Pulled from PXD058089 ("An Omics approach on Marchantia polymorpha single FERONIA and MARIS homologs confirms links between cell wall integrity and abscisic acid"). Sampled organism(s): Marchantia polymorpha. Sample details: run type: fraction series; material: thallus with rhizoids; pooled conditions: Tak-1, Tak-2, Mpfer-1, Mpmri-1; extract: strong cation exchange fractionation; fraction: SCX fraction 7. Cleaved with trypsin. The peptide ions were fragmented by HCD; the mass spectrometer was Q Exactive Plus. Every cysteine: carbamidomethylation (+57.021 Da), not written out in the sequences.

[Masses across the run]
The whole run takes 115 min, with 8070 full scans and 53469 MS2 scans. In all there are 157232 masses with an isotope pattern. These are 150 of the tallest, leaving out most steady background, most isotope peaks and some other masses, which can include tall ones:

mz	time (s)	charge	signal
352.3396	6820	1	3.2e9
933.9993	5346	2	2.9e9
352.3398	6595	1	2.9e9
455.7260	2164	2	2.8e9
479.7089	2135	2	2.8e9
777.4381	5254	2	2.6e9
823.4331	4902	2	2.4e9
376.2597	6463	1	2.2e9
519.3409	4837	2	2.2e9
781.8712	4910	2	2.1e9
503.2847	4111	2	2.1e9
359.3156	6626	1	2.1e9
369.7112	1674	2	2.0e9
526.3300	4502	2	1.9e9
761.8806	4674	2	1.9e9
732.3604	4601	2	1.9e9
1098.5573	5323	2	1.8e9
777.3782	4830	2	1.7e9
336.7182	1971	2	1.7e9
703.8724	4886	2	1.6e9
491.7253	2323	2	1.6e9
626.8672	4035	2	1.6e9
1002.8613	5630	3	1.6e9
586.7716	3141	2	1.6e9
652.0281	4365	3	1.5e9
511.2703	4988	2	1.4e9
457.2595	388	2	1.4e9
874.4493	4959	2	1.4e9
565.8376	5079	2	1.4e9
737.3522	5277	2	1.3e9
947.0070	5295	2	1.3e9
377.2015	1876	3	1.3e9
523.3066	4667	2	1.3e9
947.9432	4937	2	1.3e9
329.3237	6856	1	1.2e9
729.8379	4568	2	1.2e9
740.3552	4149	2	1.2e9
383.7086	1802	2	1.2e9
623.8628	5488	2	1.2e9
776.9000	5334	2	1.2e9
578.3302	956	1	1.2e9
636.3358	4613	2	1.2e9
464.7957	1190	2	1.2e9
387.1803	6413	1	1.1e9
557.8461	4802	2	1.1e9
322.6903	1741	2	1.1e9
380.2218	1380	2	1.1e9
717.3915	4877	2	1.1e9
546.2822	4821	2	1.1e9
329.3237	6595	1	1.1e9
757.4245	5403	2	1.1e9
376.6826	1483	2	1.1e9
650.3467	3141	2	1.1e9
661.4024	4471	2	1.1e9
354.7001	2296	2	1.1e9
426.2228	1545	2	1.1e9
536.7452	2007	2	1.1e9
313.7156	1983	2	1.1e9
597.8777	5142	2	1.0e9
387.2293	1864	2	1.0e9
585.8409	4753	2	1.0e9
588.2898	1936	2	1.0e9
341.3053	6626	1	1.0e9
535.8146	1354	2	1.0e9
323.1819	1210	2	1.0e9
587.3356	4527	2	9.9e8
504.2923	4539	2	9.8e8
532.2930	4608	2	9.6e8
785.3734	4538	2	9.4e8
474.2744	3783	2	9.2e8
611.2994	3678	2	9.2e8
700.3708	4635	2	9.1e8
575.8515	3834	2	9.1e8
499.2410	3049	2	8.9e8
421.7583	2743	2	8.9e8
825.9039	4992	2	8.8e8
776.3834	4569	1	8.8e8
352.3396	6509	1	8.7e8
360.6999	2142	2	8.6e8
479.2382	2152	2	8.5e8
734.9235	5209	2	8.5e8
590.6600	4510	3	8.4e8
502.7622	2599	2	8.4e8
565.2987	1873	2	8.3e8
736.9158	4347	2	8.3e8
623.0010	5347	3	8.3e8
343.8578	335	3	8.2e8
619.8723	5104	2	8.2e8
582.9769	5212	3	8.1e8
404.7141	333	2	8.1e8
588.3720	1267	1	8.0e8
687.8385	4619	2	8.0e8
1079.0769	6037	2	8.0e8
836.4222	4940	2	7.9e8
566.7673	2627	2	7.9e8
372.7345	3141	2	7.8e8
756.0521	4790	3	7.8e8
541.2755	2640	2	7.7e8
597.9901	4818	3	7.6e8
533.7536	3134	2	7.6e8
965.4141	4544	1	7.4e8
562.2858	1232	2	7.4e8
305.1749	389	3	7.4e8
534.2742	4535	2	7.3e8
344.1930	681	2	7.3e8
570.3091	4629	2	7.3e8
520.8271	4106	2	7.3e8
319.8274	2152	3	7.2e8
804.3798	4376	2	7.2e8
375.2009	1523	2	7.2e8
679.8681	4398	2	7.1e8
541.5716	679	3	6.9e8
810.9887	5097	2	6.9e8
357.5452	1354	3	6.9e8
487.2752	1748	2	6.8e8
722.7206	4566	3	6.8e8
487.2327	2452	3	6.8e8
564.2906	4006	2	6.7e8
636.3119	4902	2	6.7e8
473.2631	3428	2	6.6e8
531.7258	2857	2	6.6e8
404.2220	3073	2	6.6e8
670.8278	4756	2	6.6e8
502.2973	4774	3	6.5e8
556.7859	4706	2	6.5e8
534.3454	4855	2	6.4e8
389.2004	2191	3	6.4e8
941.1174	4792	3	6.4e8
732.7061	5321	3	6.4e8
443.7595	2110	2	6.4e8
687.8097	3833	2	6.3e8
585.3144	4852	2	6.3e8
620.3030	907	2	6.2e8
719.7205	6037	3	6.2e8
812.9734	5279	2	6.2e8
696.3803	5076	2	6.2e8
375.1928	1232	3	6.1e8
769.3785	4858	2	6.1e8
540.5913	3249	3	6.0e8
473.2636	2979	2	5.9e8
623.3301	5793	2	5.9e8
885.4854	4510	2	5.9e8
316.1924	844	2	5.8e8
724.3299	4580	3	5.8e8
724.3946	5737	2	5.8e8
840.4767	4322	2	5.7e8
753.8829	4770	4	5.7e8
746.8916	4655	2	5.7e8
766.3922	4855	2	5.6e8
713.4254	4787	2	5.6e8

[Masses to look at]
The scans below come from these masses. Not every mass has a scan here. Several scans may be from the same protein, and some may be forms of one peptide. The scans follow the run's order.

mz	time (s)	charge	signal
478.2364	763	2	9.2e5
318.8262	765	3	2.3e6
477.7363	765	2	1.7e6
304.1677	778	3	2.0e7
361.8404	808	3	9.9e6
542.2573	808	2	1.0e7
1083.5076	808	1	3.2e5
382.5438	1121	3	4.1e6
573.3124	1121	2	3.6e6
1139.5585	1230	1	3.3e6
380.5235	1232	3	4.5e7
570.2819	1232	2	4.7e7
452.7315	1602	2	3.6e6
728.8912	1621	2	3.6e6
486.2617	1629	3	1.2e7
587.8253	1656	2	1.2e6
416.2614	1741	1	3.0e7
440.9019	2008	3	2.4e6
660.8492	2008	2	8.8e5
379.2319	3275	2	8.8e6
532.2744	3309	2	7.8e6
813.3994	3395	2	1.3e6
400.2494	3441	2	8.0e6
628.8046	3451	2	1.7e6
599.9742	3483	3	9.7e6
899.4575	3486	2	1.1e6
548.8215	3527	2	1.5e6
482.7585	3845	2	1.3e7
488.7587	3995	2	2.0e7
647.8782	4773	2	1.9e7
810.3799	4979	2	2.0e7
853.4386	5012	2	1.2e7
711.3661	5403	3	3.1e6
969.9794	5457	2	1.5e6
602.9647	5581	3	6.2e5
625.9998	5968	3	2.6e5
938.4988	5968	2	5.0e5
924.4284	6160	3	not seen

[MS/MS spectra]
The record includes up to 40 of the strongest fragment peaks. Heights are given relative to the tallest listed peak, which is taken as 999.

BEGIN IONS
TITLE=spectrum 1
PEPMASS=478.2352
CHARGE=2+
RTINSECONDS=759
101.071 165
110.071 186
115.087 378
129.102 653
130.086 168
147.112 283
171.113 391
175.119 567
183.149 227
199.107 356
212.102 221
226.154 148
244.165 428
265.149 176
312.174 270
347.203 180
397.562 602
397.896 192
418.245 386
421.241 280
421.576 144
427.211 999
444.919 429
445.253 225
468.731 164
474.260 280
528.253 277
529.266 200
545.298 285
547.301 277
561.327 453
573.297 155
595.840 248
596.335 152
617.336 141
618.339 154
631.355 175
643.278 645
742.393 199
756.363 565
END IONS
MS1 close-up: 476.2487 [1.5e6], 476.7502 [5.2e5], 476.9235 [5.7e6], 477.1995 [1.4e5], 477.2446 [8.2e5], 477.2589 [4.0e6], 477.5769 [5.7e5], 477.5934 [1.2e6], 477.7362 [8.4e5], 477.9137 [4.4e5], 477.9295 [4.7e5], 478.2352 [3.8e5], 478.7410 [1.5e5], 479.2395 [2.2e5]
Identified fragments: y(5) 643.278, y(1) 175.119, y(6) 756.363, a(2) 171.113, b(2) 199.107, y(4) 528.253, y(2) 312.174, Imm-H 110.071, precursor-H2O^2 468.731
Likeliest peptide: TPLDSEHR selected as M+1
Estimated probability: 0.99
Not ruled out: none
Protein: Geranylgeranyl transferase type-2 subunit alpha (AXG93_1774s1030, A0A176W1Q8)

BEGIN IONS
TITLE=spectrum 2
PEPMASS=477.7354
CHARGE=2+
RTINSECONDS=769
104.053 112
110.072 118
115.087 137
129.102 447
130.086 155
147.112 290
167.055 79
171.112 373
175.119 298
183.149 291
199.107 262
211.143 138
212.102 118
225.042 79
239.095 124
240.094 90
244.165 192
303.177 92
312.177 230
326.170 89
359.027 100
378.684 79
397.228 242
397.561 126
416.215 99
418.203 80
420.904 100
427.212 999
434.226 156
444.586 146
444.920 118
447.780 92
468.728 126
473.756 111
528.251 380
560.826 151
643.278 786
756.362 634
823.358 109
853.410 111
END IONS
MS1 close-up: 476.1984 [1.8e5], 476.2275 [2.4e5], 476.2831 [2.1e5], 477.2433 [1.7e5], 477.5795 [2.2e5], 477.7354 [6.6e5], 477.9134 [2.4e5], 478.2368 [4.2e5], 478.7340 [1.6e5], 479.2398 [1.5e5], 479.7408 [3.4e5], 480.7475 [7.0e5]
Identified fragments: y(5) 643.278, y(6) 756.362, y(4) 528.251, a(2) 171.112, y(1) 175.119, PL-CO internal 183.149, b(2) 199.107, y(2) 312.177, PL internal 211.143, precursor-H2O^2 468.728, Imm-H 110.072, y(7) 853.410, PLD internal 326.170, y(7)-H2O^2 418.203, y(6)^2 378.684
Likeliest peptide: TPLDSEHR
Estimated probability: 0.99
Not ruled out: none
Protein: Geranylgeranyl transferase type-2 subunit alpha (AXG93_1774s1030, A0A176W1Q8)

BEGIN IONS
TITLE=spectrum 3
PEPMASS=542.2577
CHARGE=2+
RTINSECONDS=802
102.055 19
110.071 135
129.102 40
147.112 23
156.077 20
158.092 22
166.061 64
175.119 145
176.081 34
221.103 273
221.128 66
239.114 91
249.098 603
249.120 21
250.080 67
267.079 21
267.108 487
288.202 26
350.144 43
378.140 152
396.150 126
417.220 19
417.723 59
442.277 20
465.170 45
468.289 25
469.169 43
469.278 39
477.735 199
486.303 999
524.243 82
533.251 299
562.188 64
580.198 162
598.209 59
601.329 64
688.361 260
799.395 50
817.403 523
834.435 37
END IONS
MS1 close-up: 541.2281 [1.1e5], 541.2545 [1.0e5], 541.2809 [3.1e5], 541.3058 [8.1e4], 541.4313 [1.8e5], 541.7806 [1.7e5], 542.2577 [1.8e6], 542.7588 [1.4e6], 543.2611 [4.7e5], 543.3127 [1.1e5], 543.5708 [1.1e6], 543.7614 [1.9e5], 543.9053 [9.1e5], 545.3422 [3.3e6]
Identified fragments: y(4) 486.303, b(2)-H2O 249.098, y(7) 817.403, b(2) 267.108, precursor-H2O^2 533.251, y(6) 688.361, y(8)^2 477.735, b(5)-H2O 580.198, b(3)-H2O 378.140, y(1) 175.119, Imm-H 110.071, b(3) 396.150, a(2) 239.114, y(5) 601.329, b(5) 598.209, y(7)-H2O 799.395, b(4)-H2O 465.170, HESD internal 469.169, y(4)-NH3 469.278, y(2) 288.202, y(4)-H2O 468.289, y(1)-NH3 158.092, a(1) 102.055
Likeliest peptide: EHESDPTLR
Estimated probability: 0.99
Not ruled out: none
Protein: C3H1-type domain-containing protein (MARPO_0031s0160, A0A2R6X7V9)

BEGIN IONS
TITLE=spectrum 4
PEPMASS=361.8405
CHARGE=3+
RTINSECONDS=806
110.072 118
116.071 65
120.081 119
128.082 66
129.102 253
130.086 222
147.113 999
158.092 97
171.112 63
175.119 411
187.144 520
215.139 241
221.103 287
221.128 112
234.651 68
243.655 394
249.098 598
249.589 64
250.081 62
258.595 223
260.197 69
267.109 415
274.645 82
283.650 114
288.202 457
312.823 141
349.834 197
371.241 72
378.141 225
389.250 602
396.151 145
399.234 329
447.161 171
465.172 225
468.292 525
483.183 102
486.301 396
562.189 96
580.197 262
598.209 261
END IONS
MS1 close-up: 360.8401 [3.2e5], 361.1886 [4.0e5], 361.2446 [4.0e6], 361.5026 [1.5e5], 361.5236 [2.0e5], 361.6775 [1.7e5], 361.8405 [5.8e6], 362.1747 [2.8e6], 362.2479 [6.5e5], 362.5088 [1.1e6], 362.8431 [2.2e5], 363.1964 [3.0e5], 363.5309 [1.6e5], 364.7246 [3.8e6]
The same neutral mass as scan 3, at another charge and at about the same time. Recurring here: that scan's b(2), b(3), b(5), y(1), y(2) and y(4).
Identified fragments: y(3) 389.250, b(2)-H2O 249.098, y(4)-H2O 468.292, TL-CO internal 187.144, y(2) 288.202, b(2) 267.109, y(1) 175.119, y(4) 486.301, y(4)^2 243.655, b(5)-H2O 580.197, b(5) 598.209, TL internal 215.139, b(3)-H2O 378.141, b(4)-H2O 465.172, b(3) 396.151, Imm-H 110.072, b(4) 483.183, y(1)-NH3 158.092, y(3)-H2O 371.241, y(4)-H2O^2 234.651
Likeliest peptide: EHESDPTLR
Estimated probability: 0.99
Not ruled out: none
Protein: C3H1-type domain-containing protein (MARPO_0031s0160, A0A2R6X7V9)

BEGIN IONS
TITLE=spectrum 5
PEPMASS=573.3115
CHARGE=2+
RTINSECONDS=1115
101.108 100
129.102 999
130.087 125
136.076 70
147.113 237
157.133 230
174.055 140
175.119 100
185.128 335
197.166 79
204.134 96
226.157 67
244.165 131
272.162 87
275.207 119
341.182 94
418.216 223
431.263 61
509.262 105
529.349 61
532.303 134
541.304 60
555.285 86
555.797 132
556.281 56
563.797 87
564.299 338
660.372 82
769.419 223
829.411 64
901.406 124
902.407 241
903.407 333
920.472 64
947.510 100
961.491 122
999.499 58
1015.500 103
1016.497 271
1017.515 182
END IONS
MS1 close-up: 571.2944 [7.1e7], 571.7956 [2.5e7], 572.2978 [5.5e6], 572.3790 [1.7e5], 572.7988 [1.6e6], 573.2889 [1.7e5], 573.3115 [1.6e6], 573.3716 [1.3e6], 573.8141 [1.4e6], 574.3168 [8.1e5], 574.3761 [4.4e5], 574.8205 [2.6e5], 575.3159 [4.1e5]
Identified fragments: y(1)-H2O 129.102, precursor-H2O^2 564.299, y(1) 147.113, y(10) 1017.515, y(1)-NH3 130.087, y(10)^2 509.262, a(1) 101.108, y(2) 204.134, b(2) 226.157, y(9) 920.472, b(8) 829.411, y(4) 431.263, b(10) 999.499
Likeliest peptide: KPSSVTDNIGK
Estimated probability: 0.99
Not ruled out: none
Protein: BCNT-C domain-containing protein (AXG93_230s1040, A0A176WNE8)

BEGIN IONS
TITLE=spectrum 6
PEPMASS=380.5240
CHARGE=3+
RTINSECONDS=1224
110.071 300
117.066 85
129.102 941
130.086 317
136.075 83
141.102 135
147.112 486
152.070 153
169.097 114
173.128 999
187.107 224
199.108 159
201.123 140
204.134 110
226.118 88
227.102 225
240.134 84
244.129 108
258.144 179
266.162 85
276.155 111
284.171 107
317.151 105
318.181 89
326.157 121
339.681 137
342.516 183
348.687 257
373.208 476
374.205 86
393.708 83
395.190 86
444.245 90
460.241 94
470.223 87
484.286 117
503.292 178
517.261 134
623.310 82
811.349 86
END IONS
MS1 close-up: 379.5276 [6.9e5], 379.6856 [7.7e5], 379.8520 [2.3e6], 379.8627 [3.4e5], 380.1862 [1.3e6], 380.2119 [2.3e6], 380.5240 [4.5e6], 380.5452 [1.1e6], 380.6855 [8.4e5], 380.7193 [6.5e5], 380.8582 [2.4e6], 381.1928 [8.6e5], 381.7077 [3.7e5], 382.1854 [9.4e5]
Identified fragments: a(2) 173.128, y(1)-H2O 129.102, y(1) 147.112, b(4) 373.208, y(1)-NH3 130.086, y(2)-H2O 258.144, b(2) 201.123, y(2) 276.155, ATA internal 244.129, b(5) 444.245, ATA-H2O internal 226.118, y(9)^2 470.223
Likeliest peptide: TVATAVSSM[Oxidation]EK
Estimated probability: 0.95
Not ruled out: none
Protein: Uncharacterized protein (AXG93_3271s1390, A0A176VQR5)

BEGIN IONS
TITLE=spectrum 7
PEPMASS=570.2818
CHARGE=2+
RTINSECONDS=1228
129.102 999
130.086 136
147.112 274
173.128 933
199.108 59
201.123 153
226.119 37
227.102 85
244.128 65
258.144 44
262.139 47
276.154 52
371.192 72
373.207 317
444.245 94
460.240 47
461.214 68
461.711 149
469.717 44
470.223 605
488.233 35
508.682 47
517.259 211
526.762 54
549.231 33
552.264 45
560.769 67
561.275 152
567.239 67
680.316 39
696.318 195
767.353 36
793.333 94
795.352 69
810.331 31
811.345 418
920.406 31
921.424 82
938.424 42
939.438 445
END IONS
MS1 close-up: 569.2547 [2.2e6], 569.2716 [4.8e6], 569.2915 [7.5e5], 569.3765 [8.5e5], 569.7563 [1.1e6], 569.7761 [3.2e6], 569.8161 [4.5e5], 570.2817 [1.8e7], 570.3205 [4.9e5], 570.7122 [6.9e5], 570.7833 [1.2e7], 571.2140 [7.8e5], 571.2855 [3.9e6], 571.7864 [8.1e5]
The same neutral mass as scan 6, in a different charge state and at about the same time. The peaks in common include that scan's b(2), b(4), b(5), y(1), y(2) and y(9)^2.
Identified fragments: y(1)-H2O 129.102, a(2) 173.128, y(9)^2 470.223, y(9) 939.438, b(4) 373.207, y(1) 147.112, y(6) 696.318, b(2) 201.123, precursor-H2O^2 561.275, y(9)-NH3^2 461.711, y(1)-NH3 130.086, b(5) 444.245, y(9)-H2O 921.424, y(9)-H2O^2 461.214, ATA internal 244.128, y(2) 276.154, y(2)-H2O 258.144, ATA-H2O internal 226.119, y(7) 767.353
Likeliest peptide: TVATAVSSM[Oxidation]EK
Estimated probability: 0.95
Not ruled out: none
Protein: Uncharacterized protein (AXG93_3271s1390, A0A176VQR5)

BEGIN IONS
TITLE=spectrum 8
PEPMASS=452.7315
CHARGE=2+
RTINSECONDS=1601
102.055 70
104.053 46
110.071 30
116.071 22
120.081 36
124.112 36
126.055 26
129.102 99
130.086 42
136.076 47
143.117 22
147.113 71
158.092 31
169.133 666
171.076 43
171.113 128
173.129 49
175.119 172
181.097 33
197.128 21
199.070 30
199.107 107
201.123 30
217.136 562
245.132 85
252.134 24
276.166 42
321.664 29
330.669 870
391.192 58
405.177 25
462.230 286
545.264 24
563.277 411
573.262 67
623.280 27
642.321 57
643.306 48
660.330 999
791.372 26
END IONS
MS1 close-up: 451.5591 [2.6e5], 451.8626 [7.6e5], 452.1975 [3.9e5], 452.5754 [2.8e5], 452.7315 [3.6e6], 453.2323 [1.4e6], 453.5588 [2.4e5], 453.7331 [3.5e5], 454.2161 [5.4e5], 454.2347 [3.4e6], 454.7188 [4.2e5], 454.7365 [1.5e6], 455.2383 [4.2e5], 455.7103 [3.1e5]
Identified fragments: y(6) 660.330, y(6)^2 330.669, a(2) 217.136, y(5) 563.277, y(4) 462.230, y(1) 175.119, PT-CO internal 171.113, PT internal 199.107, b(2) 245.132, Imm-E 102.055, y(3) 391.192, y(6)-H2O 642.321, y(6)-NH3 643.306, Imm-M 104.053, PT-H2O internal 181.097, y(1)-NH3 158.092, y(6)-H2O^2 321.664, y(7) 791.372, y(5)-H2O 545.264
Likeliest peptide: LMPTASER
Estimated probability: 0.99
Not ruled out: none
Protein: cyanoalanine nitrilase (AXG93_2415s1210, A0A176VW71)

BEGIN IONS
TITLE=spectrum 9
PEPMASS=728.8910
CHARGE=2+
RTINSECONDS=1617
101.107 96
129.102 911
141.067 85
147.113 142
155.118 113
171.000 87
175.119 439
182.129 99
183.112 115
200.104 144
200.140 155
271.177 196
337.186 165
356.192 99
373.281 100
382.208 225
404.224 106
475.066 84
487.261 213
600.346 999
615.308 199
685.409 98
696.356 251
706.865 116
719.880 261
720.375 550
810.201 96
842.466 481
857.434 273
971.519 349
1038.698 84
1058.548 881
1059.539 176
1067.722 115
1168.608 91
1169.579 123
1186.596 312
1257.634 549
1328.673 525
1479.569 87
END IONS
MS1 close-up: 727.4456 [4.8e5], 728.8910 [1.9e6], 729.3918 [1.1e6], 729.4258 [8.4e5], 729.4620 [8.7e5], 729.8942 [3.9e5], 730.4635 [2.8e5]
Identified fragments: y(5) 600.346, y(9) 1058.548, precursor-NH3^2 720.375, y(11) 1257.634, y(12) 1328.673, y(7) 842.466, y(1) 175.119, y(8) 971.519, y(10) 1186.596, b(8) 857.434, precursor-H2O^2 719.880, b(4)-NH3 382.208, b(6) 615.308, b(3) 271.177, b(2) 200.140, AQ internal 200.104, y(10)-NH3 1169.579, b(2)-NH3 183.112, y(3) 404.224, b(7)-NH3^2 356.192, b(2)-H2O 182.129, a(1) 101.107, y(10)-H2O 1168.608
Likeliest peptide: KAAQSEIEPVQTR
Estimated probability: 0.99
Not ruled out: none
Protein: 5'-nucleotidase (Mp_6g21370, A0AAF6BUH6)

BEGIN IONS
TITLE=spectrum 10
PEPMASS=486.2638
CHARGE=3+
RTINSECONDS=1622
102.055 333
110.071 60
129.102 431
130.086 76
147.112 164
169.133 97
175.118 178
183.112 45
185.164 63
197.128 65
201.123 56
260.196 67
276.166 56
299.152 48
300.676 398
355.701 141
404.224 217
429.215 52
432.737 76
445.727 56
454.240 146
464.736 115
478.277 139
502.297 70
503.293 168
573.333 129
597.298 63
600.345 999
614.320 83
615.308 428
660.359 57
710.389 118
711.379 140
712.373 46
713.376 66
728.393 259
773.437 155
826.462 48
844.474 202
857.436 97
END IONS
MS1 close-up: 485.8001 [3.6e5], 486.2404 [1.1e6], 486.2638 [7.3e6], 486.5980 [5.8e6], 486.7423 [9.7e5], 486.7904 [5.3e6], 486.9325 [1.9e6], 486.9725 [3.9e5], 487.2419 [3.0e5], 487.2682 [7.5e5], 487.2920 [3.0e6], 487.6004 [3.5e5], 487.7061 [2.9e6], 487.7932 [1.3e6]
Same neutral mass as scan 9, at another charge and at about the same time. Shared peaks include that scan's b(6), b(8), y(1), y(3) and y(5).
Identified fragments: y(5) 600.345, b(6) 615.308, y(5)^2 300.676, Imm-E 102.055, b(7) 728.393, y(3) 404.224, y(1) 175.118, y(4) 503.293, b(8) 857.436, PV-CO internal 169.133, PV internal 197.128, b(6)-H2O 597.298, y(2) 276.166, b(6)-H2O^2 299.152, b(2)-NH3 183.112
Likeliest peptide: KAAQSEIEPVQTR
Estimated probability: 0.99
Not ruled out: none
Protein: 5'-nucleotidase (Mp_6g21370, A0AAF6BUH6)
Another precursor seems to contribute: KALEGDVIK (2+, m/z 486.79): y(1) 147.112, y(2) 260.196, y(6) 660.359, b(7) 713.376, y(7) 773.437, b(8) 826.462, y(8) 844.474

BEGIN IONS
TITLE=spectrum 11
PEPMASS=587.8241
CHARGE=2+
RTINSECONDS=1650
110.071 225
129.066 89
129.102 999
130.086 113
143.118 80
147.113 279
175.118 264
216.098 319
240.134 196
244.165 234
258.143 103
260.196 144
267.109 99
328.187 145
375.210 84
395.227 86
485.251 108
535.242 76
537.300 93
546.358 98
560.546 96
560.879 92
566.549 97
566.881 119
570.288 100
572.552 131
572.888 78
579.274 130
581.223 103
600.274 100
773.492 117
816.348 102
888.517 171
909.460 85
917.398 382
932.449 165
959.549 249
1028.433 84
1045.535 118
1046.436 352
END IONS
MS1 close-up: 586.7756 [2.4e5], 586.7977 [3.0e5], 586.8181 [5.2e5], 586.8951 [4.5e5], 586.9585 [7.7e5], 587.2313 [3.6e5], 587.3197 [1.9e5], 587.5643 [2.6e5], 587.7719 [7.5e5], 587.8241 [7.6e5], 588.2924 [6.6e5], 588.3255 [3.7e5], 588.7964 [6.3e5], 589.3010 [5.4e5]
Identified fragments: y(1)-H2O 129.102, b(2) 216.098, y(1) 147.113, y(9) 959.549, y(8) 888.517, y(7) 773.492, y(1)-NH3 130.086, y(5) 546.358, y(10)^2 537.300
Likeliest peptide: TNADNLTGLKK
Estimated probability: 0.98
Not ruled out: none
Protein: Metalloenzyme domain-containing protein (AXG93_1629s1050, A0A176WDI9)

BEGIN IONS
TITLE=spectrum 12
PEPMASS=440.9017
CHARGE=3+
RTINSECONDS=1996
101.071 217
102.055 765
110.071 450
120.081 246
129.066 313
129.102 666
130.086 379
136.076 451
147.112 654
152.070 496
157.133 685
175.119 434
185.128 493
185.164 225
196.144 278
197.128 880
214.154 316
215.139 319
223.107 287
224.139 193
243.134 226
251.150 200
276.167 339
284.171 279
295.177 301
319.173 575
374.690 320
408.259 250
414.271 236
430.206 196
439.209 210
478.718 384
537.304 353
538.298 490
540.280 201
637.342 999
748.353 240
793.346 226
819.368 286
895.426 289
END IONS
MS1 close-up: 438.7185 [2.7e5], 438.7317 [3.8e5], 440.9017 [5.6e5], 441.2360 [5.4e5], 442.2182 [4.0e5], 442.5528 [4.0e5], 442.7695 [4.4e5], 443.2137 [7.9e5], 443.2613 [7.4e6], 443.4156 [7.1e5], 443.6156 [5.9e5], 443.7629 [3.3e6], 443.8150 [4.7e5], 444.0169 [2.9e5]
Identified fragments: y(5) 637.342, Imm-E 102.055, IA-CO internal 157.133, y(1)-H2O 129.102, y(1) 147.112, y(5)^2 319.173, IA internal 185.128, Imm-H 110.071, y(1)-NH3 130.086, b(5)-H2O 537.304, y(6)-H2O^2 374.690, LE-CO internal 215.139, a(2) 214.154, b(3)-H2O 295.177, y(7) 895.426, y(2) 284.171, b(4)-H2O 408.259, LE internal 243.134, a(1) 101.071, y(7)-H2O^2 439.209, b(2)-H2O 224.139
Likeliest peptide: QIALEEPQQHK
Estimated probability: 0.99
Not ruled out: none
Protein: NADH:ubiquinone reductase (non-electrogenic) (AXG93_4031s1450, A0A176WFG8)

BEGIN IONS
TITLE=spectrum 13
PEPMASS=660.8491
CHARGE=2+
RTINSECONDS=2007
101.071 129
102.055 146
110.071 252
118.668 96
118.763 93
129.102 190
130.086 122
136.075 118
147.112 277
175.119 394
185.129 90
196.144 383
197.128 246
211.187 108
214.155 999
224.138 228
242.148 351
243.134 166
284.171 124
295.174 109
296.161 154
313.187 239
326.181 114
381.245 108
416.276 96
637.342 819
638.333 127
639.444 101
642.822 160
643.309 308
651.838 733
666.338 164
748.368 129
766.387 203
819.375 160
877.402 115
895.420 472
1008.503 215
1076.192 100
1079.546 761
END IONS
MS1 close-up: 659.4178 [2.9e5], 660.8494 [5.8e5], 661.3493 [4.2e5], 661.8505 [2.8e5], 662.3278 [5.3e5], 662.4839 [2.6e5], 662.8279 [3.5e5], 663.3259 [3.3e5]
The same neutral mass as scan 12, at another charge and at about the same time. Shared peaks include scan 12's y(1), y(2), y(5) and y(7).
Identified fragments: a(2) 214.155, y(5) 637.342, y(9) 1079.546, precursor-H2O^2 651.838, y(7) 895.420, b(2) 242.148, y(1) 147.112, Imm-H 110.071, b(3) 313.187, b(2)-H2O 224.138, y(8) 1008.503, y(6) 766.387, y(1)-H2O 129.102, LE internal 243.134, b(6)-H2O 666.338, b(3)-NH3 296.161, Imm-E 102.055, y(6)-H2O 748.368, a(1) 101.071, y(2) 284.171, y(1)-NH3 130.086, y(7)-H2O 877.402, b(3)-H2O 295.174, IA internal 185.129
Likeliest peptide: QIALEEPQQHK
Estimated probability: 0.99
Not ruled out: none
Protein: NADH:ubiquinone reductase (non-electrogenic) (AXG93_4031s1450, A0A176WFG8)

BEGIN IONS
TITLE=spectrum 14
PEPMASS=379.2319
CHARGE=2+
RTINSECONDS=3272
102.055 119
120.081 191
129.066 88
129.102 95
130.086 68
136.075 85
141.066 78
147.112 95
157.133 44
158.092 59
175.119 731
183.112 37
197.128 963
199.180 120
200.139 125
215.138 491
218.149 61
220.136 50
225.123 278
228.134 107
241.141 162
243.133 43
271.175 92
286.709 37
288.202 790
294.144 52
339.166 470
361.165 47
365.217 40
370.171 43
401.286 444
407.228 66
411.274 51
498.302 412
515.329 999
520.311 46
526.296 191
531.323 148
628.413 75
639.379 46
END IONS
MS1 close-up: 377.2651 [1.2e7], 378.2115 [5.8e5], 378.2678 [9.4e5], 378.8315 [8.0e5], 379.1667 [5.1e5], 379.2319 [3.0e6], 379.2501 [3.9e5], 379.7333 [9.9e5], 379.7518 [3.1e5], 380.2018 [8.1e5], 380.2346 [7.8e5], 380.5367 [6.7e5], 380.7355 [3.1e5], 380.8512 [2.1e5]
Identified fragments: y(5) 515.329, y(2) 288.202, y(1) 175.119, a(2) 215.138, b(4)-H2O 339.166, y(3) 401.286, y(5)-NH3 498.302, b(2)-H2O 225.123, a(1) 102.055, IGG internal 228.134, y(2)-NH3 271.175, y(6) 628.413, y(1)-NH3 158.092, b(2) 243.133
Likeliest peptide: EIGGILR
Estimated probability: 0.85
Not ruled out: anything else (0.15)
Protein: SigF-like NTF2-like domain-containing protein (AXG93_203s1280, A0A176VK63)

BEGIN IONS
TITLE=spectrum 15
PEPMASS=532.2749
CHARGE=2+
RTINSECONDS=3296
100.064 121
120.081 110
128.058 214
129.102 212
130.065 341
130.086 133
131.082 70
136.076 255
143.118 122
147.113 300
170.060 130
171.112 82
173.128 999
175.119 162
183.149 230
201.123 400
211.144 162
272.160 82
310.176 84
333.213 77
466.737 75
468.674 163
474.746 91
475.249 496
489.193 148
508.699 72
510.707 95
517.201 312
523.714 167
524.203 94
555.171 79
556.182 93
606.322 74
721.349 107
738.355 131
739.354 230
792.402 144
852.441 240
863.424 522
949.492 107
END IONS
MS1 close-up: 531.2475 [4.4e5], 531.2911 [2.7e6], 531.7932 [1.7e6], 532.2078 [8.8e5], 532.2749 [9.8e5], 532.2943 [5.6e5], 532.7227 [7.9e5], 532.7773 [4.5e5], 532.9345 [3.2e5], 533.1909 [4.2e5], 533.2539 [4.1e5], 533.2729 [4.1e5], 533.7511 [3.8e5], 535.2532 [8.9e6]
Identified fragments: a(2) 173.128, y(8) 863.424, b(2) 201.123, y(1) 147.113, y(1)-H2O 129.102, y(1)-NH3 130.086, y(6) 721.349, b(3) 272.160, y(3) 333.213, y(5) 606.322
Likeliest peptide: SLAADSWSVK
Estimated probability: 0.99
Not ruled out: none
Protein: Protein-lysine N-methyltransferase AXG93_2528s1660 (AXG93_2528s1660, A0A176WNS2)

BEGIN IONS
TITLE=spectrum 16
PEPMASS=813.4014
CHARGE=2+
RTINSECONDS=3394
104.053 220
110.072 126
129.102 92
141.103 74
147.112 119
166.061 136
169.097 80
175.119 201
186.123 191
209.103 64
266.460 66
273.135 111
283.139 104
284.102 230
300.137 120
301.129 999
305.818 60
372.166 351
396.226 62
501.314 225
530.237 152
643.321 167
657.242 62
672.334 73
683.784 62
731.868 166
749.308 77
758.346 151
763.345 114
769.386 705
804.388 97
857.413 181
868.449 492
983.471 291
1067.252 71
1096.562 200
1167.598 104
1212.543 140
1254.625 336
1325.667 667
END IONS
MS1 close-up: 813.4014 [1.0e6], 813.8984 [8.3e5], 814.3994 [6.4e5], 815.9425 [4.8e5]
Identified fragments: b(2) 301.129, y(7) 769.386, y(13) 1325.667, y(8) 868.449, b(3) 372.166, y(12) 1254.625, y(9) 983.471, y(1) 175.119, y(10) 1096.562, b(8) 857.413, b(6) 643.321, y(14)^2 731.868, b(5) 530.237, b(7) 758.346, Imm-H 110.072, a(2) 273.135, y(11) 1167.598, precursor-H2O^2 804.388, y(6) 672.334, HA internal 209.103
Likeliest peptide: YHASAIDVPGPEVDR
Estimated probability: 0.99
Not ruled out: none
Protein: cyanoalanine nitrilase (AXG93_2415s1210, A0A176VW71)

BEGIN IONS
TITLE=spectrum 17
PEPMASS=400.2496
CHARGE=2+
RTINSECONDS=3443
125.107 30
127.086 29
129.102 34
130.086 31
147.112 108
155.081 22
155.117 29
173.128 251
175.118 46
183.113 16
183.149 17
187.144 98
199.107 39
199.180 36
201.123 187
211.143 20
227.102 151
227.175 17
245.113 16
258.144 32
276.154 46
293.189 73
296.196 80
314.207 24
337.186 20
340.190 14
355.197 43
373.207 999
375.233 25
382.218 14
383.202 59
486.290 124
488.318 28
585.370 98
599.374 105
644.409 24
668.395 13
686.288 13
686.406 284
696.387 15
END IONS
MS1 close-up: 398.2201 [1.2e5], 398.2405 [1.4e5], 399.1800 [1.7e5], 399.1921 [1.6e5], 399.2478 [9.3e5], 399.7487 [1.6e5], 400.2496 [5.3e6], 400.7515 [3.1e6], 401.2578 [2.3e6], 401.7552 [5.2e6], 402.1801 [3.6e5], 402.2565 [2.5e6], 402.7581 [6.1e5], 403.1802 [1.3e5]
Identified fragments: y(3) 373.207, y(6) 686.406, a(2) 173.128, b(2) 201.123, PE internal 227.102, y(4) 486.290, y(1) 147.112, y(5) 599.374, b(3)-H2O 296.196, y(2) 276.154, y(3)-H2O 355.197, PE-CO internal 199.107, LL-CO internal 199.180, y(1)-H2O 129.102, y(2)-H2O 258.144, y(1)-NH3 130.086, b(3) 314.207, LP internal 211.143, LL internal 227.175, LP-CO internal 183.149, b(2)-H2O 183.113, y(6)-H2O 668.395
Likeliest peptide: LSLLPEK
Estimated probability: 0.65
Not ruled out: LSLIPEK (0.35)
Protein: C3H1-type domain-containing protein (MARPO_0031s0160, A0A2R6X7V9)

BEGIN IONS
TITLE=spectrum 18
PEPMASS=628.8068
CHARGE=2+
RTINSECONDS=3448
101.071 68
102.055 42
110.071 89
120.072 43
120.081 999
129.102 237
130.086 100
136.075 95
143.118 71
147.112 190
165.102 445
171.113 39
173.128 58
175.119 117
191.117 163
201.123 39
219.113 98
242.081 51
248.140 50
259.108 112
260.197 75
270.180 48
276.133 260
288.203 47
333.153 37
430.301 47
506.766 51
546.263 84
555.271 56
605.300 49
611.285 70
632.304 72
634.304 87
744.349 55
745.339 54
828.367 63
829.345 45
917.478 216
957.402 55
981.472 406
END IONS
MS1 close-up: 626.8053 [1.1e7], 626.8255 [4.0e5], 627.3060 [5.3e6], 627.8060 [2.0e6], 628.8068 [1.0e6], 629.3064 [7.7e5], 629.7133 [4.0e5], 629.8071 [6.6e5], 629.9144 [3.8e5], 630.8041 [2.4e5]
Identified fragments: Imm-F 120.081, y(9) 981.472, b(2) 276.133, y(1)-H2O 129.102, y(9)-CH4SO 917.478, y(1) 147.112, b(2)-NH3 259.108, y(1)-NH3 130.086, y(10)-H2O^2 546.263, y(2) 260.197, GI-CO internal 143.118, Imm-Q 101.071, y(10)^2 555.271, a(2) 248.140, y(4) 430.301, Imm-E 102.055, GI internal 171.113, b(3) 333.153
Likeliest peptide: FQGSEM[Oxidation]MGIIK
Estimated probability: 0.45
Not ruled out: FQGSEMM[Oxidation]GIIK (0.35); anything else (0.20)
Protein: Metalloenzyme domain-containing protein (AXG93_1629s1050, A0A176WDI9), if the peptide is right

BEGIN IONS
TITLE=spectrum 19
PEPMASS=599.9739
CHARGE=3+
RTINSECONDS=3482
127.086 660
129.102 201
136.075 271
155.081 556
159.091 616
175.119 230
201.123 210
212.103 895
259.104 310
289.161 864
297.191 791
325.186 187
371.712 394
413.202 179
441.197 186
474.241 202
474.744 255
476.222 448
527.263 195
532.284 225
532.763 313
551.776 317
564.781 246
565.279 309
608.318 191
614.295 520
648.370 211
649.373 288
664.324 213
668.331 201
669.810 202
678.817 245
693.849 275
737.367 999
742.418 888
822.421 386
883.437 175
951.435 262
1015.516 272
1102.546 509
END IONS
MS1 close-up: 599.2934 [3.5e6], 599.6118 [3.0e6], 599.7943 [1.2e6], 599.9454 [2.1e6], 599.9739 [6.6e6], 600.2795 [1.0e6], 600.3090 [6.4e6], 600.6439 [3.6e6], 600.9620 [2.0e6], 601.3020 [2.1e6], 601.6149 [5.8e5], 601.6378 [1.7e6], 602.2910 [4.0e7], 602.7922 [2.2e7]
Identified fragments: y(14)^2 737.367, b(3) 212.103, y(6) 742.418, y(2) 289.161, a(4) 297.191, a(2) 127.086, b(2) 155.081, y(10) 1102.546, y(6)^2 371.712, y(16)^2 822.421, y(10)^2 551.776, SGN internal 259.104, y(13)^2 693.849, y(9) 1015.516, y(1) 175.119, y(4) 532.284, LS internal 201.123, y(11)^2 608.318, b(4) 325.186
Likeliest peptide: GPGLSGNISGTDPLKDNR
Estimated probability: 0.99
Not ruled out: none
Protein: Metalloenzyme domain-containing protein (AXG93_1629s1050, A0A176WDI9)

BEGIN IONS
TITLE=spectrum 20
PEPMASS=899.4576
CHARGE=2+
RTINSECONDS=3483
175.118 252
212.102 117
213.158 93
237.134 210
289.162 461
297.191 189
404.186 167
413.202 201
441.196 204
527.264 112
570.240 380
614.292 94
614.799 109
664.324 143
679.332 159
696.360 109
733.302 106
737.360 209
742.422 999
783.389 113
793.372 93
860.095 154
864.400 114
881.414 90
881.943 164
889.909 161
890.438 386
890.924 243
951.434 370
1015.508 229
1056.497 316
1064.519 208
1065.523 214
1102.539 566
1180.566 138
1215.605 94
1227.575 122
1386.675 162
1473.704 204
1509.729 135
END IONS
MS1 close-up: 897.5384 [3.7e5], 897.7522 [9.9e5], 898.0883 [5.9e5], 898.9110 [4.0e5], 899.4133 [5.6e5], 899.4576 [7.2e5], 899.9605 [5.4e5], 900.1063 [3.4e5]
Same neutral mass as scan 19, in a different charge state and at about the same time. Recurring here: scan 19's b(3), y(1), y(2), y(6), y(9), y(10) and y(14)^2.
Identified fragments: y(6) 742.422, y(10) 1102.539, y(2) 289.162, precursor-H2O^2 890.438, b(12) 1056.497, y(1) 175.118, precursor-NH3^2 890.924, y(9) 1015.508, y(14)^2 737.360, y(14) 1473.704, y(3) 404.186, y(13) 1386.675, b(8)-NH3 679.332, b(16) 1509.729, b(3) 212.102, b(9) 783.389, b(8) 696.360, y(11) 1215.605
Likeliest peptide: GPGLSGNISGTDPLKDNR
Estimated probability: 0.99
Not ruled out: none
Protein: Metalloenzyme domain-containing protein (AXG93_1629s1050, A0A176WDI9)

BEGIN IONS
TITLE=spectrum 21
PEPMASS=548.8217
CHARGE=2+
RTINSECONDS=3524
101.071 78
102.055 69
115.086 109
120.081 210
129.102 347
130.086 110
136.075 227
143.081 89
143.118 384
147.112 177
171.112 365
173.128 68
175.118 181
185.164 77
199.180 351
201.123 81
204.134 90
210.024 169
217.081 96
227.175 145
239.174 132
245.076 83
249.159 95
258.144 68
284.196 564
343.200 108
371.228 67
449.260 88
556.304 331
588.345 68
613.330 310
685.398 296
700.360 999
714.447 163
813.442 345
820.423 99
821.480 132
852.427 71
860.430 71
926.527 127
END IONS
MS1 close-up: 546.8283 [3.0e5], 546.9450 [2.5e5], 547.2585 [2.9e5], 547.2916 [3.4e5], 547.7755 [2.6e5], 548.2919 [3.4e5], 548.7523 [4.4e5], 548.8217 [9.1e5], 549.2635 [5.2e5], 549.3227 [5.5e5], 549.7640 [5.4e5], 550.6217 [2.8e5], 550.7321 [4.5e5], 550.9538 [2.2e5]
Identified fragments: y(8) 700.360, b(3) 284.196, a(2) 143.118, b(2) 171.112, IL-CO internal 199.180, y(1)-H2O 129.102, y(9) 813.442, y(6) 556.304, y(7) 613.330, y(1) 147.112, IL internal 227.175, y(10) 926.527, y(1)-NH3 130.086, y(2) 204.134, IS internal 201.123, ISG internal 258.144, IS-CO internal 173.128, LISG internal 371.228
Likeliest peptide: GILISGPPGTGK
Estimated probability: 0.99
Not ruled out: none
Protein: AAA+ ATPase domain-containing protein (AXG93_2016s1270, A0A176VWR6)

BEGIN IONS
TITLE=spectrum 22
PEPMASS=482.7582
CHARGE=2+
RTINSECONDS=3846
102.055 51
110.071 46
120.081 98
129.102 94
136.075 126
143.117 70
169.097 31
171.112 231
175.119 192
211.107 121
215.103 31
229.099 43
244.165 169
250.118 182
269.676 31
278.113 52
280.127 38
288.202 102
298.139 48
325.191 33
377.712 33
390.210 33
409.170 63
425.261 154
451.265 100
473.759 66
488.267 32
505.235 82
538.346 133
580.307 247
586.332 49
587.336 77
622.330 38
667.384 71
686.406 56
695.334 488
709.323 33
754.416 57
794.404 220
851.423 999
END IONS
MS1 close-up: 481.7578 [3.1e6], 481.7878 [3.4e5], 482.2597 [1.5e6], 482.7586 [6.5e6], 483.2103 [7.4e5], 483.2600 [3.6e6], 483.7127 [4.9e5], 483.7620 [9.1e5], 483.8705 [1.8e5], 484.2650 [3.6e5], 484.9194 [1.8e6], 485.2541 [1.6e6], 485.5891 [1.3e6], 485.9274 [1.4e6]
Identified fragments: y(7) 851.423, y(5) 695.334, y(4) 580.307, b(2) 171.112, y(6) 794.404, y(1) 175.119, Imm-Y 136.075, y(2) 288.202, y(3) 451.265, a(2) 143.117, Imm-E 102.055, VD internal 215.103
Likeliest peptide: IGVDEYLR
Estimated probability: 0.99
Not ruled out: none
Protein: NADH:ubiquinone reductase (non-electrogenic) (AXG93_4031s1450, A0A176WFG8)

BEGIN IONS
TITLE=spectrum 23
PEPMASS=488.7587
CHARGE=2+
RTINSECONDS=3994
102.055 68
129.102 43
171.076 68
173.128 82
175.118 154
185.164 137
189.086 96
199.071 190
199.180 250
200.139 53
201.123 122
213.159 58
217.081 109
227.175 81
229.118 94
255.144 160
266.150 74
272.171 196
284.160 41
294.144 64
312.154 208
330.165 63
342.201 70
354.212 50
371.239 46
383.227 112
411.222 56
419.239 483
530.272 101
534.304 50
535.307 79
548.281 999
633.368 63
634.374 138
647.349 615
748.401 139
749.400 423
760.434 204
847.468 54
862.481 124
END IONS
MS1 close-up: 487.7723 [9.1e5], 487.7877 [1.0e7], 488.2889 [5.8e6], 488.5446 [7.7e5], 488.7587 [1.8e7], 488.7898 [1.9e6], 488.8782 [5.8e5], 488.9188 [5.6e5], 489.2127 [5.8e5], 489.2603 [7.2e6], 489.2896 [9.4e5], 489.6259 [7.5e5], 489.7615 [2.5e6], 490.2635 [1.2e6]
Identified fragments: y(4) 548.281, y(5) 647.349, y(3) 419.239, b(3)-H2O 312.154, y(6) 760.434, y(2) 272.171, b(2)-H2O 199.071, y(2)-NH3 255.144, y(1) 175.118, LV-CO internal 185.164, SL internal 201.123, b(2) 217.081, y(4)-H2O 530.272, a(2) 189.086, VE internal 229.118, SL-CO internal 173.128, a(1) 102.055, b(3) 330.165, LV internal 213.159, b(4)-H2O 411.222, y(7) 847.468
Likeliest peptide: ESLVEFPR
Estimated probability: 0.99
Not ruled out: none
Protein: C3H1-type domain-containing protein (MARPO_0031s0160, A0A2R6X7V9)
Another precursor seems to contribute: ILDVYPVR (2+, m/z 487.79): b(2) 227.175, b(3) 342.201, y(3) 371.239, y(4) 534.304, y(5) 633.368, y(6) 748.401

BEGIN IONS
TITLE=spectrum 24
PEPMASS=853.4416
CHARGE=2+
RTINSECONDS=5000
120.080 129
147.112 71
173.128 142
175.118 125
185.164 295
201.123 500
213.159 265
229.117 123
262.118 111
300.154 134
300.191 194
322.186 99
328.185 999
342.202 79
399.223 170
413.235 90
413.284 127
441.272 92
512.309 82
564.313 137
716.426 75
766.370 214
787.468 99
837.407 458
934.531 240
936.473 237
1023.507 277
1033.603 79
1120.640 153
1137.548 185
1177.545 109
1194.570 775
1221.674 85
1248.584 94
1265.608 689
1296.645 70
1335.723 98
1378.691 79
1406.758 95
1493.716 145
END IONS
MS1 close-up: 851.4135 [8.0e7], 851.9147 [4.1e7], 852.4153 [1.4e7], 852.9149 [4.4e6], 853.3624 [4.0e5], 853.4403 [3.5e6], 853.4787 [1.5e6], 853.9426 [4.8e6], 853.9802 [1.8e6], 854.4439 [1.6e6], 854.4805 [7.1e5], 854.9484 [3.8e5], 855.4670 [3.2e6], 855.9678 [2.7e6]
Identified fragments: b(3) 328.185, y(11) 1194.570, y(12) 1265.608, y(7) 837.407, a(2) 185.164, y(9) 1023.507, b(2) 213.159, y(8) 936.473, y(6) 766.370, a(3) 300.191, y(10) 1137.548, y(14) 1493.716, y(4) 564.313, DIA internal 300.154, Imm-F 120.080, y(1) 175.118, LD internal 229.117, y(11)-NH3 1177.545, y(2) 322.186, y(12)-NH3 1248.584, b(4) 441.272, LDIA internal 413.235, b(5) 512.309, LDI internal 342.202, y(13) 1378.691
Likeliest peptide: VLDIAGNSVASDEIFR
Estimated probability: 0.99
Not ruled out: none
Protein: Geranylgeranyl transferase type-2 subunit alpha (AXG93_1774s1030, A0A176W1Q8)
Another precursor seems to contribute: SLVANTSVFASQVVGVK (2+, m/z 853.48): y(1) 147.112, b(2) 201.123, y(7) 716.426, y(8) 787.468, y(9) 934.531, y(10) 1033.603, y(12) 1221.674, y(13) 1335.723, y(14) 1406.758

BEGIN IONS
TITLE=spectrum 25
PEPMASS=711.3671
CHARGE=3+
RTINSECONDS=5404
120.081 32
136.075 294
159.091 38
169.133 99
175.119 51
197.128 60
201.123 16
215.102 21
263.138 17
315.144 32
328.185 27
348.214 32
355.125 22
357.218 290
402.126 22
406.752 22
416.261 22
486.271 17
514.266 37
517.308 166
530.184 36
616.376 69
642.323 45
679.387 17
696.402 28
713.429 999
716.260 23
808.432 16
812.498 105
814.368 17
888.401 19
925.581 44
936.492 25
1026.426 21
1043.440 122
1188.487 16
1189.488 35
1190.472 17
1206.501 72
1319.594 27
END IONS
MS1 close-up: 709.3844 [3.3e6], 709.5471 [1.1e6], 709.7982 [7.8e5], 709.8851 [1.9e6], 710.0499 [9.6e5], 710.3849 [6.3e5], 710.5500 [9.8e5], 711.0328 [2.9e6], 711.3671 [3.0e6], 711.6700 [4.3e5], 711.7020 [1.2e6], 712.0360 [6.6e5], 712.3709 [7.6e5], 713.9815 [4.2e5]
Identified fragments: y(6) 713.429, Imm-Y 136.075, y(6)^2 357.218, y(4) 517.308, b(9) 1043.440, y(7) 812.498, VP-CO internal 169.133, b(10) 1206.501, y(5) 616.376, VP internal 197.128, y(1) 175.119, b(5) 642.323, y(8) 925.581, Imm-W 159.091, b(4) 514.266, b(10)-H2O iso1 1189.488, WQ internal 315.144, y(6)-H2O^2 348.214, y(6)-NH3 696.402, b(11) 1319.594, b(3) 328.185, y(7)^2 406.752, GDND internal 402.126, y(3) 416.261, b(2) 215.102, b(7) 814.368, a(4) 486.271, b(10)-H2O 1188.487, VT internal 201.123
Likeliest peptide: VDIWQGDNDYLVPVTLQR selected as M+1
Estimated probability: 0.99
Not ruled out: none
Protein: Serine aminopeptidase S33 domain-containing protein (Mp_1g04050, A0AAF6ALB0)

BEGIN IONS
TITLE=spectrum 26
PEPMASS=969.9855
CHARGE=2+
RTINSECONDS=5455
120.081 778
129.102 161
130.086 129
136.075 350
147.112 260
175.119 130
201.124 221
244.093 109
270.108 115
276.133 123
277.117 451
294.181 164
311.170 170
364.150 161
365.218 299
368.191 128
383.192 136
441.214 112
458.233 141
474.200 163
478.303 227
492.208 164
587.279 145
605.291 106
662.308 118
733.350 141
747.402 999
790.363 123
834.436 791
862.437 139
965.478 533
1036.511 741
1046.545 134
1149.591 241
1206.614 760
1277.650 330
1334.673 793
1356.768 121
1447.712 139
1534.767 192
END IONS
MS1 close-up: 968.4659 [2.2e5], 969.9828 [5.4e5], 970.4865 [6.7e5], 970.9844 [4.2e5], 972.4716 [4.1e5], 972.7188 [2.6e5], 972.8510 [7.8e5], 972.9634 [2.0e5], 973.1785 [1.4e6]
Identified fragments: y(7) 747.402, y(14) 1334.673, y(8) 834.436, Imm-F 120.081, y(12) 1206.614, y(10) 1036.511, y(9) 965.478, FE internal 277.117, y(13) 1277.650, y(3) 365.218, y(1) 147.112, y(11) 1149.591, y(4) 478.303, SL internal 201.124, y(2) 294.181, b(5) 492.208, b(5)-H2O 474.200, FES internal 364.150, y(1)-H2O 129.102, b(6)-H2O 587.279, b(8) 733.350, PGDI internal 383.192, y(1)-NH3 130.086, b(3) 276.133, b(9) 790.363, b(7) 662.308, PGD internal 270.108, b(6) 605.291
Likeliest peptide: GAFESLGAGLAMSPGDIAFK
Estimated probability: 0.99
Not ruled out: none
Protein: Metalloenzyme domain-containing protein (AXG93_1629s1050, A0A176WDI9)

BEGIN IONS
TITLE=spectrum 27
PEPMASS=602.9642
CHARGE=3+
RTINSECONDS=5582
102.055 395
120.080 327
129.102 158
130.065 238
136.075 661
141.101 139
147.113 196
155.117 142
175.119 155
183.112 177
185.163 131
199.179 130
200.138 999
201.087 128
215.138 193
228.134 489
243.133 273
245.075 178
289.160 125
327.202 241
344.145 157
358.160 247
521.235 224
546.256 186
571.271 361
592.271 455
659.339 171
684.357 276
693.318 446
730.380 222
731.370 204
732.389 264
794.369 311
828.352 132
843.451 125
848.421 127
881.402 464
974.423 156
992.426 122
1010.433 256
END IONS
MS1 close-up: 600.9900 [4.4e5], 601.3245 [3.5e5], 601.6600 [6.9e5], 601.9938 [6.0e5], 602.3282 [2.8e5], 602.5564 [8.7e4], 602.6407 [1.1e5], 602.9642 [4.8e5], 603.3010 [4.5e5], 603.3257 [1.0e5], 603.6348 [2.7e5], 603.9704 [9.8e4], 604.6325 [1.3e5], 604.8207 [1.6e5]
Identified fragments: a(2) 200.138, b(2) 228.134, y(8) 881.402, y(5) 592.271, y(6) 693.318, Imm-E 102.055, b(5) 571.271, y(7) 794.369, b(6) 684.357, EL internal 243.133, DEL internal 358.160, b(3) 327.202, y(4) 521.235, y(1) 147.113, EL-CO internal 215.138, DE internal 245.075, y(1)-H2O 129.102, VDE internal 344.145, AE internal 201.087, y(9)-H2O 992.426
Likeliest peptide: NLVDELLESTTAENMK
Estimated probability: 0.99
Not ruled out: none
Protein: Histone chaperone domain-containing protein (AXG93_4182s1350, A0A176VF19)

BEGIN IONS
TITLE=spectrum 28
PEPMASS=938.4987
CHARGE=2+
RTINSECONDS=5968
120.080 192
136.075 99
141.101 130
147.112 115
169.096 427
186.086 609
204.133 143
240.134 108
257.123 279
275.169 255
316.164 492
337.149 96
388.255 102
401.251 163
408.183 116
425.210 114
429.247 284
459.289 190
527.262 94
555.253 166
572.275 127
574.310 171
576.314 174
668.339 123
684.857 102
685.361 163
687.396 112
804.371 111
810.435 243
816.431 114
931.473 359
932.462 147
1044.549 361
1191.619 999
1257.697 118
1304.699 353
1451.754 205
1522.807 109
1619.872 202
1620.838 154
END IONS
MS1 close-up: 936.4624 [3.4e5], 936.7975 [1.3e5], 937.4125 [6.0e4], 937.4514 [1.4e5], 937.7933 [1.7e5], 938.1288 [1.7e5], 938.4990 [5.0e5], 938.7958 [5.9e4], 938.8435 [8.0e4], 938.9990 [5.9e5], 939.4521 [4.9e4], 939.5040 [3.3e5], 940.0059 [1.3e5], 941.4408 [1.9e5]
Identified fragments: y(11) 1191.619, b(2) 186.086, PAF internal 316.164, AP internal 169.096, y(10) 1044.549, y(9) 931.473, y(12) 1304.699, PAFI internal 429.247, b(3) 257.123, y(3) 275.169, y(15)^2 810.435, y(13) 1451.754, y(15) 1619.872, Imm-F 120.080, y(5) 459.289, PAFIF internal 576.314, y(6) 574.310, b(6)-NH3 555.253, b(7) 685.361, y(2) 204.133, AP-CO internal 141.101, b(6) 572.275, b(7)-NH3 668.339, b(5)-NH3 408.183, y(1) 147.112, b(5) 425.210, y(8) 816.431, y(7) 687.396, y(14) 1522.807, APA internal 240.134, y(4) 388.255, b(4)-NH3 337.149
Likeliest peptide: ANAPAFIFIDEIDALAGK
Estimated probability: 0.99
Not ruled out: none
Protein: AAA+ ATPase domain-containing protein (AXG93_2016s1270, A0A176VWR6)

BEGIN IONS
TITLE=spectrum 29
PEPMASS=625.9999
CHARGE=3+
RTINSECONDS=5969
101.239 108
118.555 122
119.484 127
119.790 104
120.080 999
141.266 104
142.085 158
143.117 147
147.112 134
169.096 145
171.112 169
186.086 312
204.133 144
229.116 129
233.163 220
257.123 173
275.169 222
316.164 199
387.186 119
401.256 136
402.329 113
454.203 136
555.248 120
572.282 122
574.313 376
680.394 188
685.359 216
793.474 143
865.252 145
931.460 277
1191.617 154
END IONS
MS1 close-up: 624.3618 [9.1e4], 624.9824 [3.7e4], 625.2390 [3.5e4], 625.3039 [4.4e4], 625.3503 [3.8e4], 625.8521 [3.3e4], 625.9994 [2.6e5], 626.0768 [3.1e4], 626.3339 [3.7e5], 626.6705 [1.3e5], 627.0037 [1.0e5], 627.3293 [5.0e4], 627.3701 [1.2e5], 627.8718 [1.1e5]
Same neutral mass as scan 28, in a different charge state and at about the same time. Recurring here: scan 28's b(6), b(7), y(1), y(2), y(3), y(6), y(9) and y(11).
Identified fragments: Imm-F 120.080, y(6) 574.313, b(2) 186.086, y(9) 931.460, y(3) 275.169, b(7) 685.359, PAF internal 316.164, b(3) 257.123, y(11) 1191.617, AP internal 169.096, y(2) 204.133, y(1) 147.112, ID internal 229.116, b(6) 572.282, b(6)-NH3 555.248
Likeliest peptide: ANAPAFIFIDEIDALAGK
Estimated probability: 0.99
Not ruled out: none
Protein: AAA+ ATPase domain-containing protein (AXG93_2016s1270, A0A176VWR6)

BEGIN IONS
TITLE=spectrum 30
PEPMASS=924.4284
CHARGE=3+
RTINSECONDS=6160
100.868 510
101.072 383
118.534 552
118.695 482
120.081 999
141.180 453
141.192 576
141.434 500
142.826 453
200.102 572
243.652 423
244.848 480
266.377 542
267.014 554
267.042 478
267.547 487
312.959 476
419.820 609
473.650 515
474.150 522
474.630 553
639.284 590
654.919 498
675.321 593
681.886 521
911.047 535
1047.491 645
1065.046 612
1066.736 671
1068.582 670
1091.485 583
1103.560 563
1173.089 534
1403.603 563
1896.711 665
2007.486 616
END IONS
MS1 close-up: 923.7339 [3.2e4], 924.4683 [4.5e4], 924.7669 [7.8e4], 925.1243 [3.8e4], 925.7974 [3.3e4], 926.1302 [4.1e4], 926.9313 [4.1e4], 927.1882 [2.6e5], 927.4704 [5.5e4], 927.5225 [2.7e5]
Identified fragments: -
Likeliest peptide: unassigned

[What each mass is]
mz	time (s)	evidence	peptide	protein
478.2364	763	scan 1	TPLDSEHR selected as M+1	Geranylgeranyl transferase type-2 subunit alpha (A0A176W1Q8)
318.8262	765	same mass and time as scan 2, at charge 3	TPLDSEHR	Geranylgeranyl transferase type-2 subunit alpha (A0A176W1Q8)
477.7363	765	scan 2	TPLDSEHR	Geranylgeranyl transferase type-2 subunit alpha (A0A176W1Q8)
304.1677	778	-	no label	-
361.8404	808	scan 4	EHESDPTLR	C3H1-type domain-containing protein (A0A2R6X7V9)
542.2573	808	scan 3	EHESDPTLR	C3H1-type domain-containing protein (A0A2R6X7V9)
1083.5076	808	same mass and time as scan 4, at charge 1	EHESDPTLR	C3H1-type domain-containing protein (A0A2R6X7V9)
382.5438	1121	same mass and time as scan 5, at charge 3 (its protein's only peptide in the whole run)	KPSSVTDNIGK	BCNT-C domain-containing protein (A0A176WNE8) (rests on one peptide)
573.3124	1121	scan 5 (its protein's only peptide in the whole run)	KPSSVTDNIGK	BCNT-C domain-containing protein (A0A176WNE8) (rests on one peptide)
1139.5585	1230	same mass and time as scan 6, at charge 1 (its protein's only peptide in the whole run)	TVATAVSSM[Oxidation]EK	Uncharacterized protein (A0A176VQR5) (rests on one peptide)
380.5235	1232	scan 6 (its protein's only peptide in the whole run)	TVATAVSSM[Oxidation]EK	Uncharacterized protein (A0A176VQR5) (rests on one peptide)
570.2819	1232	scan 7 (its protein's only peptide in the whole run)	TVATAVSSM[Oxidation]EK	Uncharacterized protein (A0A176VQR5) (rests on one peptide)
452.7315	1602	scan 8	LMPTASER	cyanoalanine nitrilase (A0A176VW71)
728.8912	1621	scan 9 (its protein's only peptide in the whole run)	KAAQSEIEPVQTR	5'-nucleotidase (A0AAF6BUH6) (rests on one peptide)
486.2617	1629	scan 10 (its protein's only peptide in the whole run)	KAAQSEIEPVQTR	5'-nucleotidase (A0AAF6BUH6) (rests on one peptide)
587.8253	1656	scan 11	TNADNLTGLKK	Metalloenzyme domain-containing protein (A0A176WDI9)
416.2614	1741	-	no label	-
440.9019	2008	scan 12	QIALEEPQQHK	NADH:ubiquinone reductase (non-electrogenic) (A0A176WFG8)
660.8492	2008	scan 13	QIALEEPQQHK	NADH:ubiquinone reductase (non-electrogenic) (A0A176WFG8)
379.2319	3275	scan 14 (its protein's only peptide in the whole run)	EIGGILR	SigF-like NTF2-like domain-containing protein (A0A176VK63) (rests on one peptide)
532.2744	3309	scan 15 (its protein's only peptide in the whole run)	SLAADSWSVK	Protein-lysine N-methyltransferase AXG93_2528s1660 (A0A176WNS2) (rests on one peptide)
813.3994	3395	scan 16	YHASAIDVPGPEVDR	cyanoalanine nitrilase (A0A176VW71)
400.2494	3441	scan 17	LSLLPEK (I or L uncertain)	C3H1-type domain-containing protein (A0A2R6X7V9)
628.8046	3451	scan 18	FQGSEM[Oxidation]MGIIK (only a guess)	Metalloenzyme domain-containing protein (A0A176WDI9), if the peptide is right
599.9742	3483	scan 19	GPGLSGNISGTDPLKDNR	Metalloenzyme domain-containing protein (A0A176WDI9)
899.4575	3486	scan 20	GPGLSGNISGTDPLKDNR	Metalloenzyme domain-containing protein (A0A176WDI9)
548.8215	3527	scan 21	GILISGPPGTGK	AAA+ ATPase domain-containing protein (A0A176VWR6)
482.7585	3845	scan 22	IGVDEYLR	NADH:ubiquinone reductase (non-electrogenic) (A0A176WFG8)
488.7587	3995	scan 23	ESLVEFPR	C3H1-type domain-containing protein (A0A2R6X7V9)
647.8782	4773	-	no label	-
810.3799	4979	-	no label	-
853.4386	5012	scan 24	VLDIAGNSVASDEIFR	Geranylgeranyl transferase type-2 subunit alpha (A0A176W1Q8)
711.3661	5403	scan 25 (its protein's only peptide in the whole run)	VDIWQGDNDYLVPVTLQR selected as M+1	Serine aminopeptidase S33 domain-containing protein (A0AAF6ALB0) (rests on one peptide)
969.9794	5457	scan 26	GAFESLGAGLAMSPGDIAFK	Metalloenzyme domain-containing protein (A0A176WDI9)
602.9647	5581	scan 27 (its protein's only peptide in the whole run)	NLVDELLESTTAENMK	Histone chaperone domain-containing protein (A0A176VF19) (rests on one peptide)
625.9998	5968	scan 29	ANAPAFIFIDEIDALAGK	AAA+ ATPase domain-containing protein (A0A176VWR6)
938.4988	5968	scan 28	ANAPAFIFIDEIDALAGK	AAA+ ATPase domain-containing protein (A0A176VWR6)
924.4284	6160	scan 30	no label	-

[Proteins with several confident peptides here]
- Scans 1, 2 and 24: 2 peptides of Geranylgeranyl transferase type-2 subunit alpha (AXG93_1774s1030, A0A176W1Q8). These scans cover residues 266-273 and 650-665 of its 685 residues.
- Scans 3, 4, 17 and 23: 3 peptides of C3H1-type domain-containing protein (MARPO_0031s0160, A0A2R6X7V9). These scans cover residues 69-75, 224-231 and 354-362 of its 437 residues.
- Scans 8 and 16: 2 peptides of cyanoalanine nitrilase (AXG93_2415s1210, A0A176VW71). These scans cover residues 98-112 and 156-163 of its 342 residues.
- Scans 11, 19, 20 and 26: 3 peptides of Metalloenzyme domain-containing protein (AXG93_1629s1050, A0A176WDI9). These scans cover residues 2-12, 88-107 and 169-186 of its 568 residues. Scan 18 may belong here too.
- Scans 12, 13 and 22: 2 peptides of NADH:ubiquinone reductase (non-electrogenic) (AXG93_4031s1450, A0A176WFG8). These scans cover residues 182-192 and 503-510 of its 651 residues.
- Scans 21, 28 and 29: 2 peptides of AAA+ ATPase domain-containing protein (AXG93_2016s1270, A0A176VWR6). These scans cover residues 606-617 and 661-678 of its 1090 residues.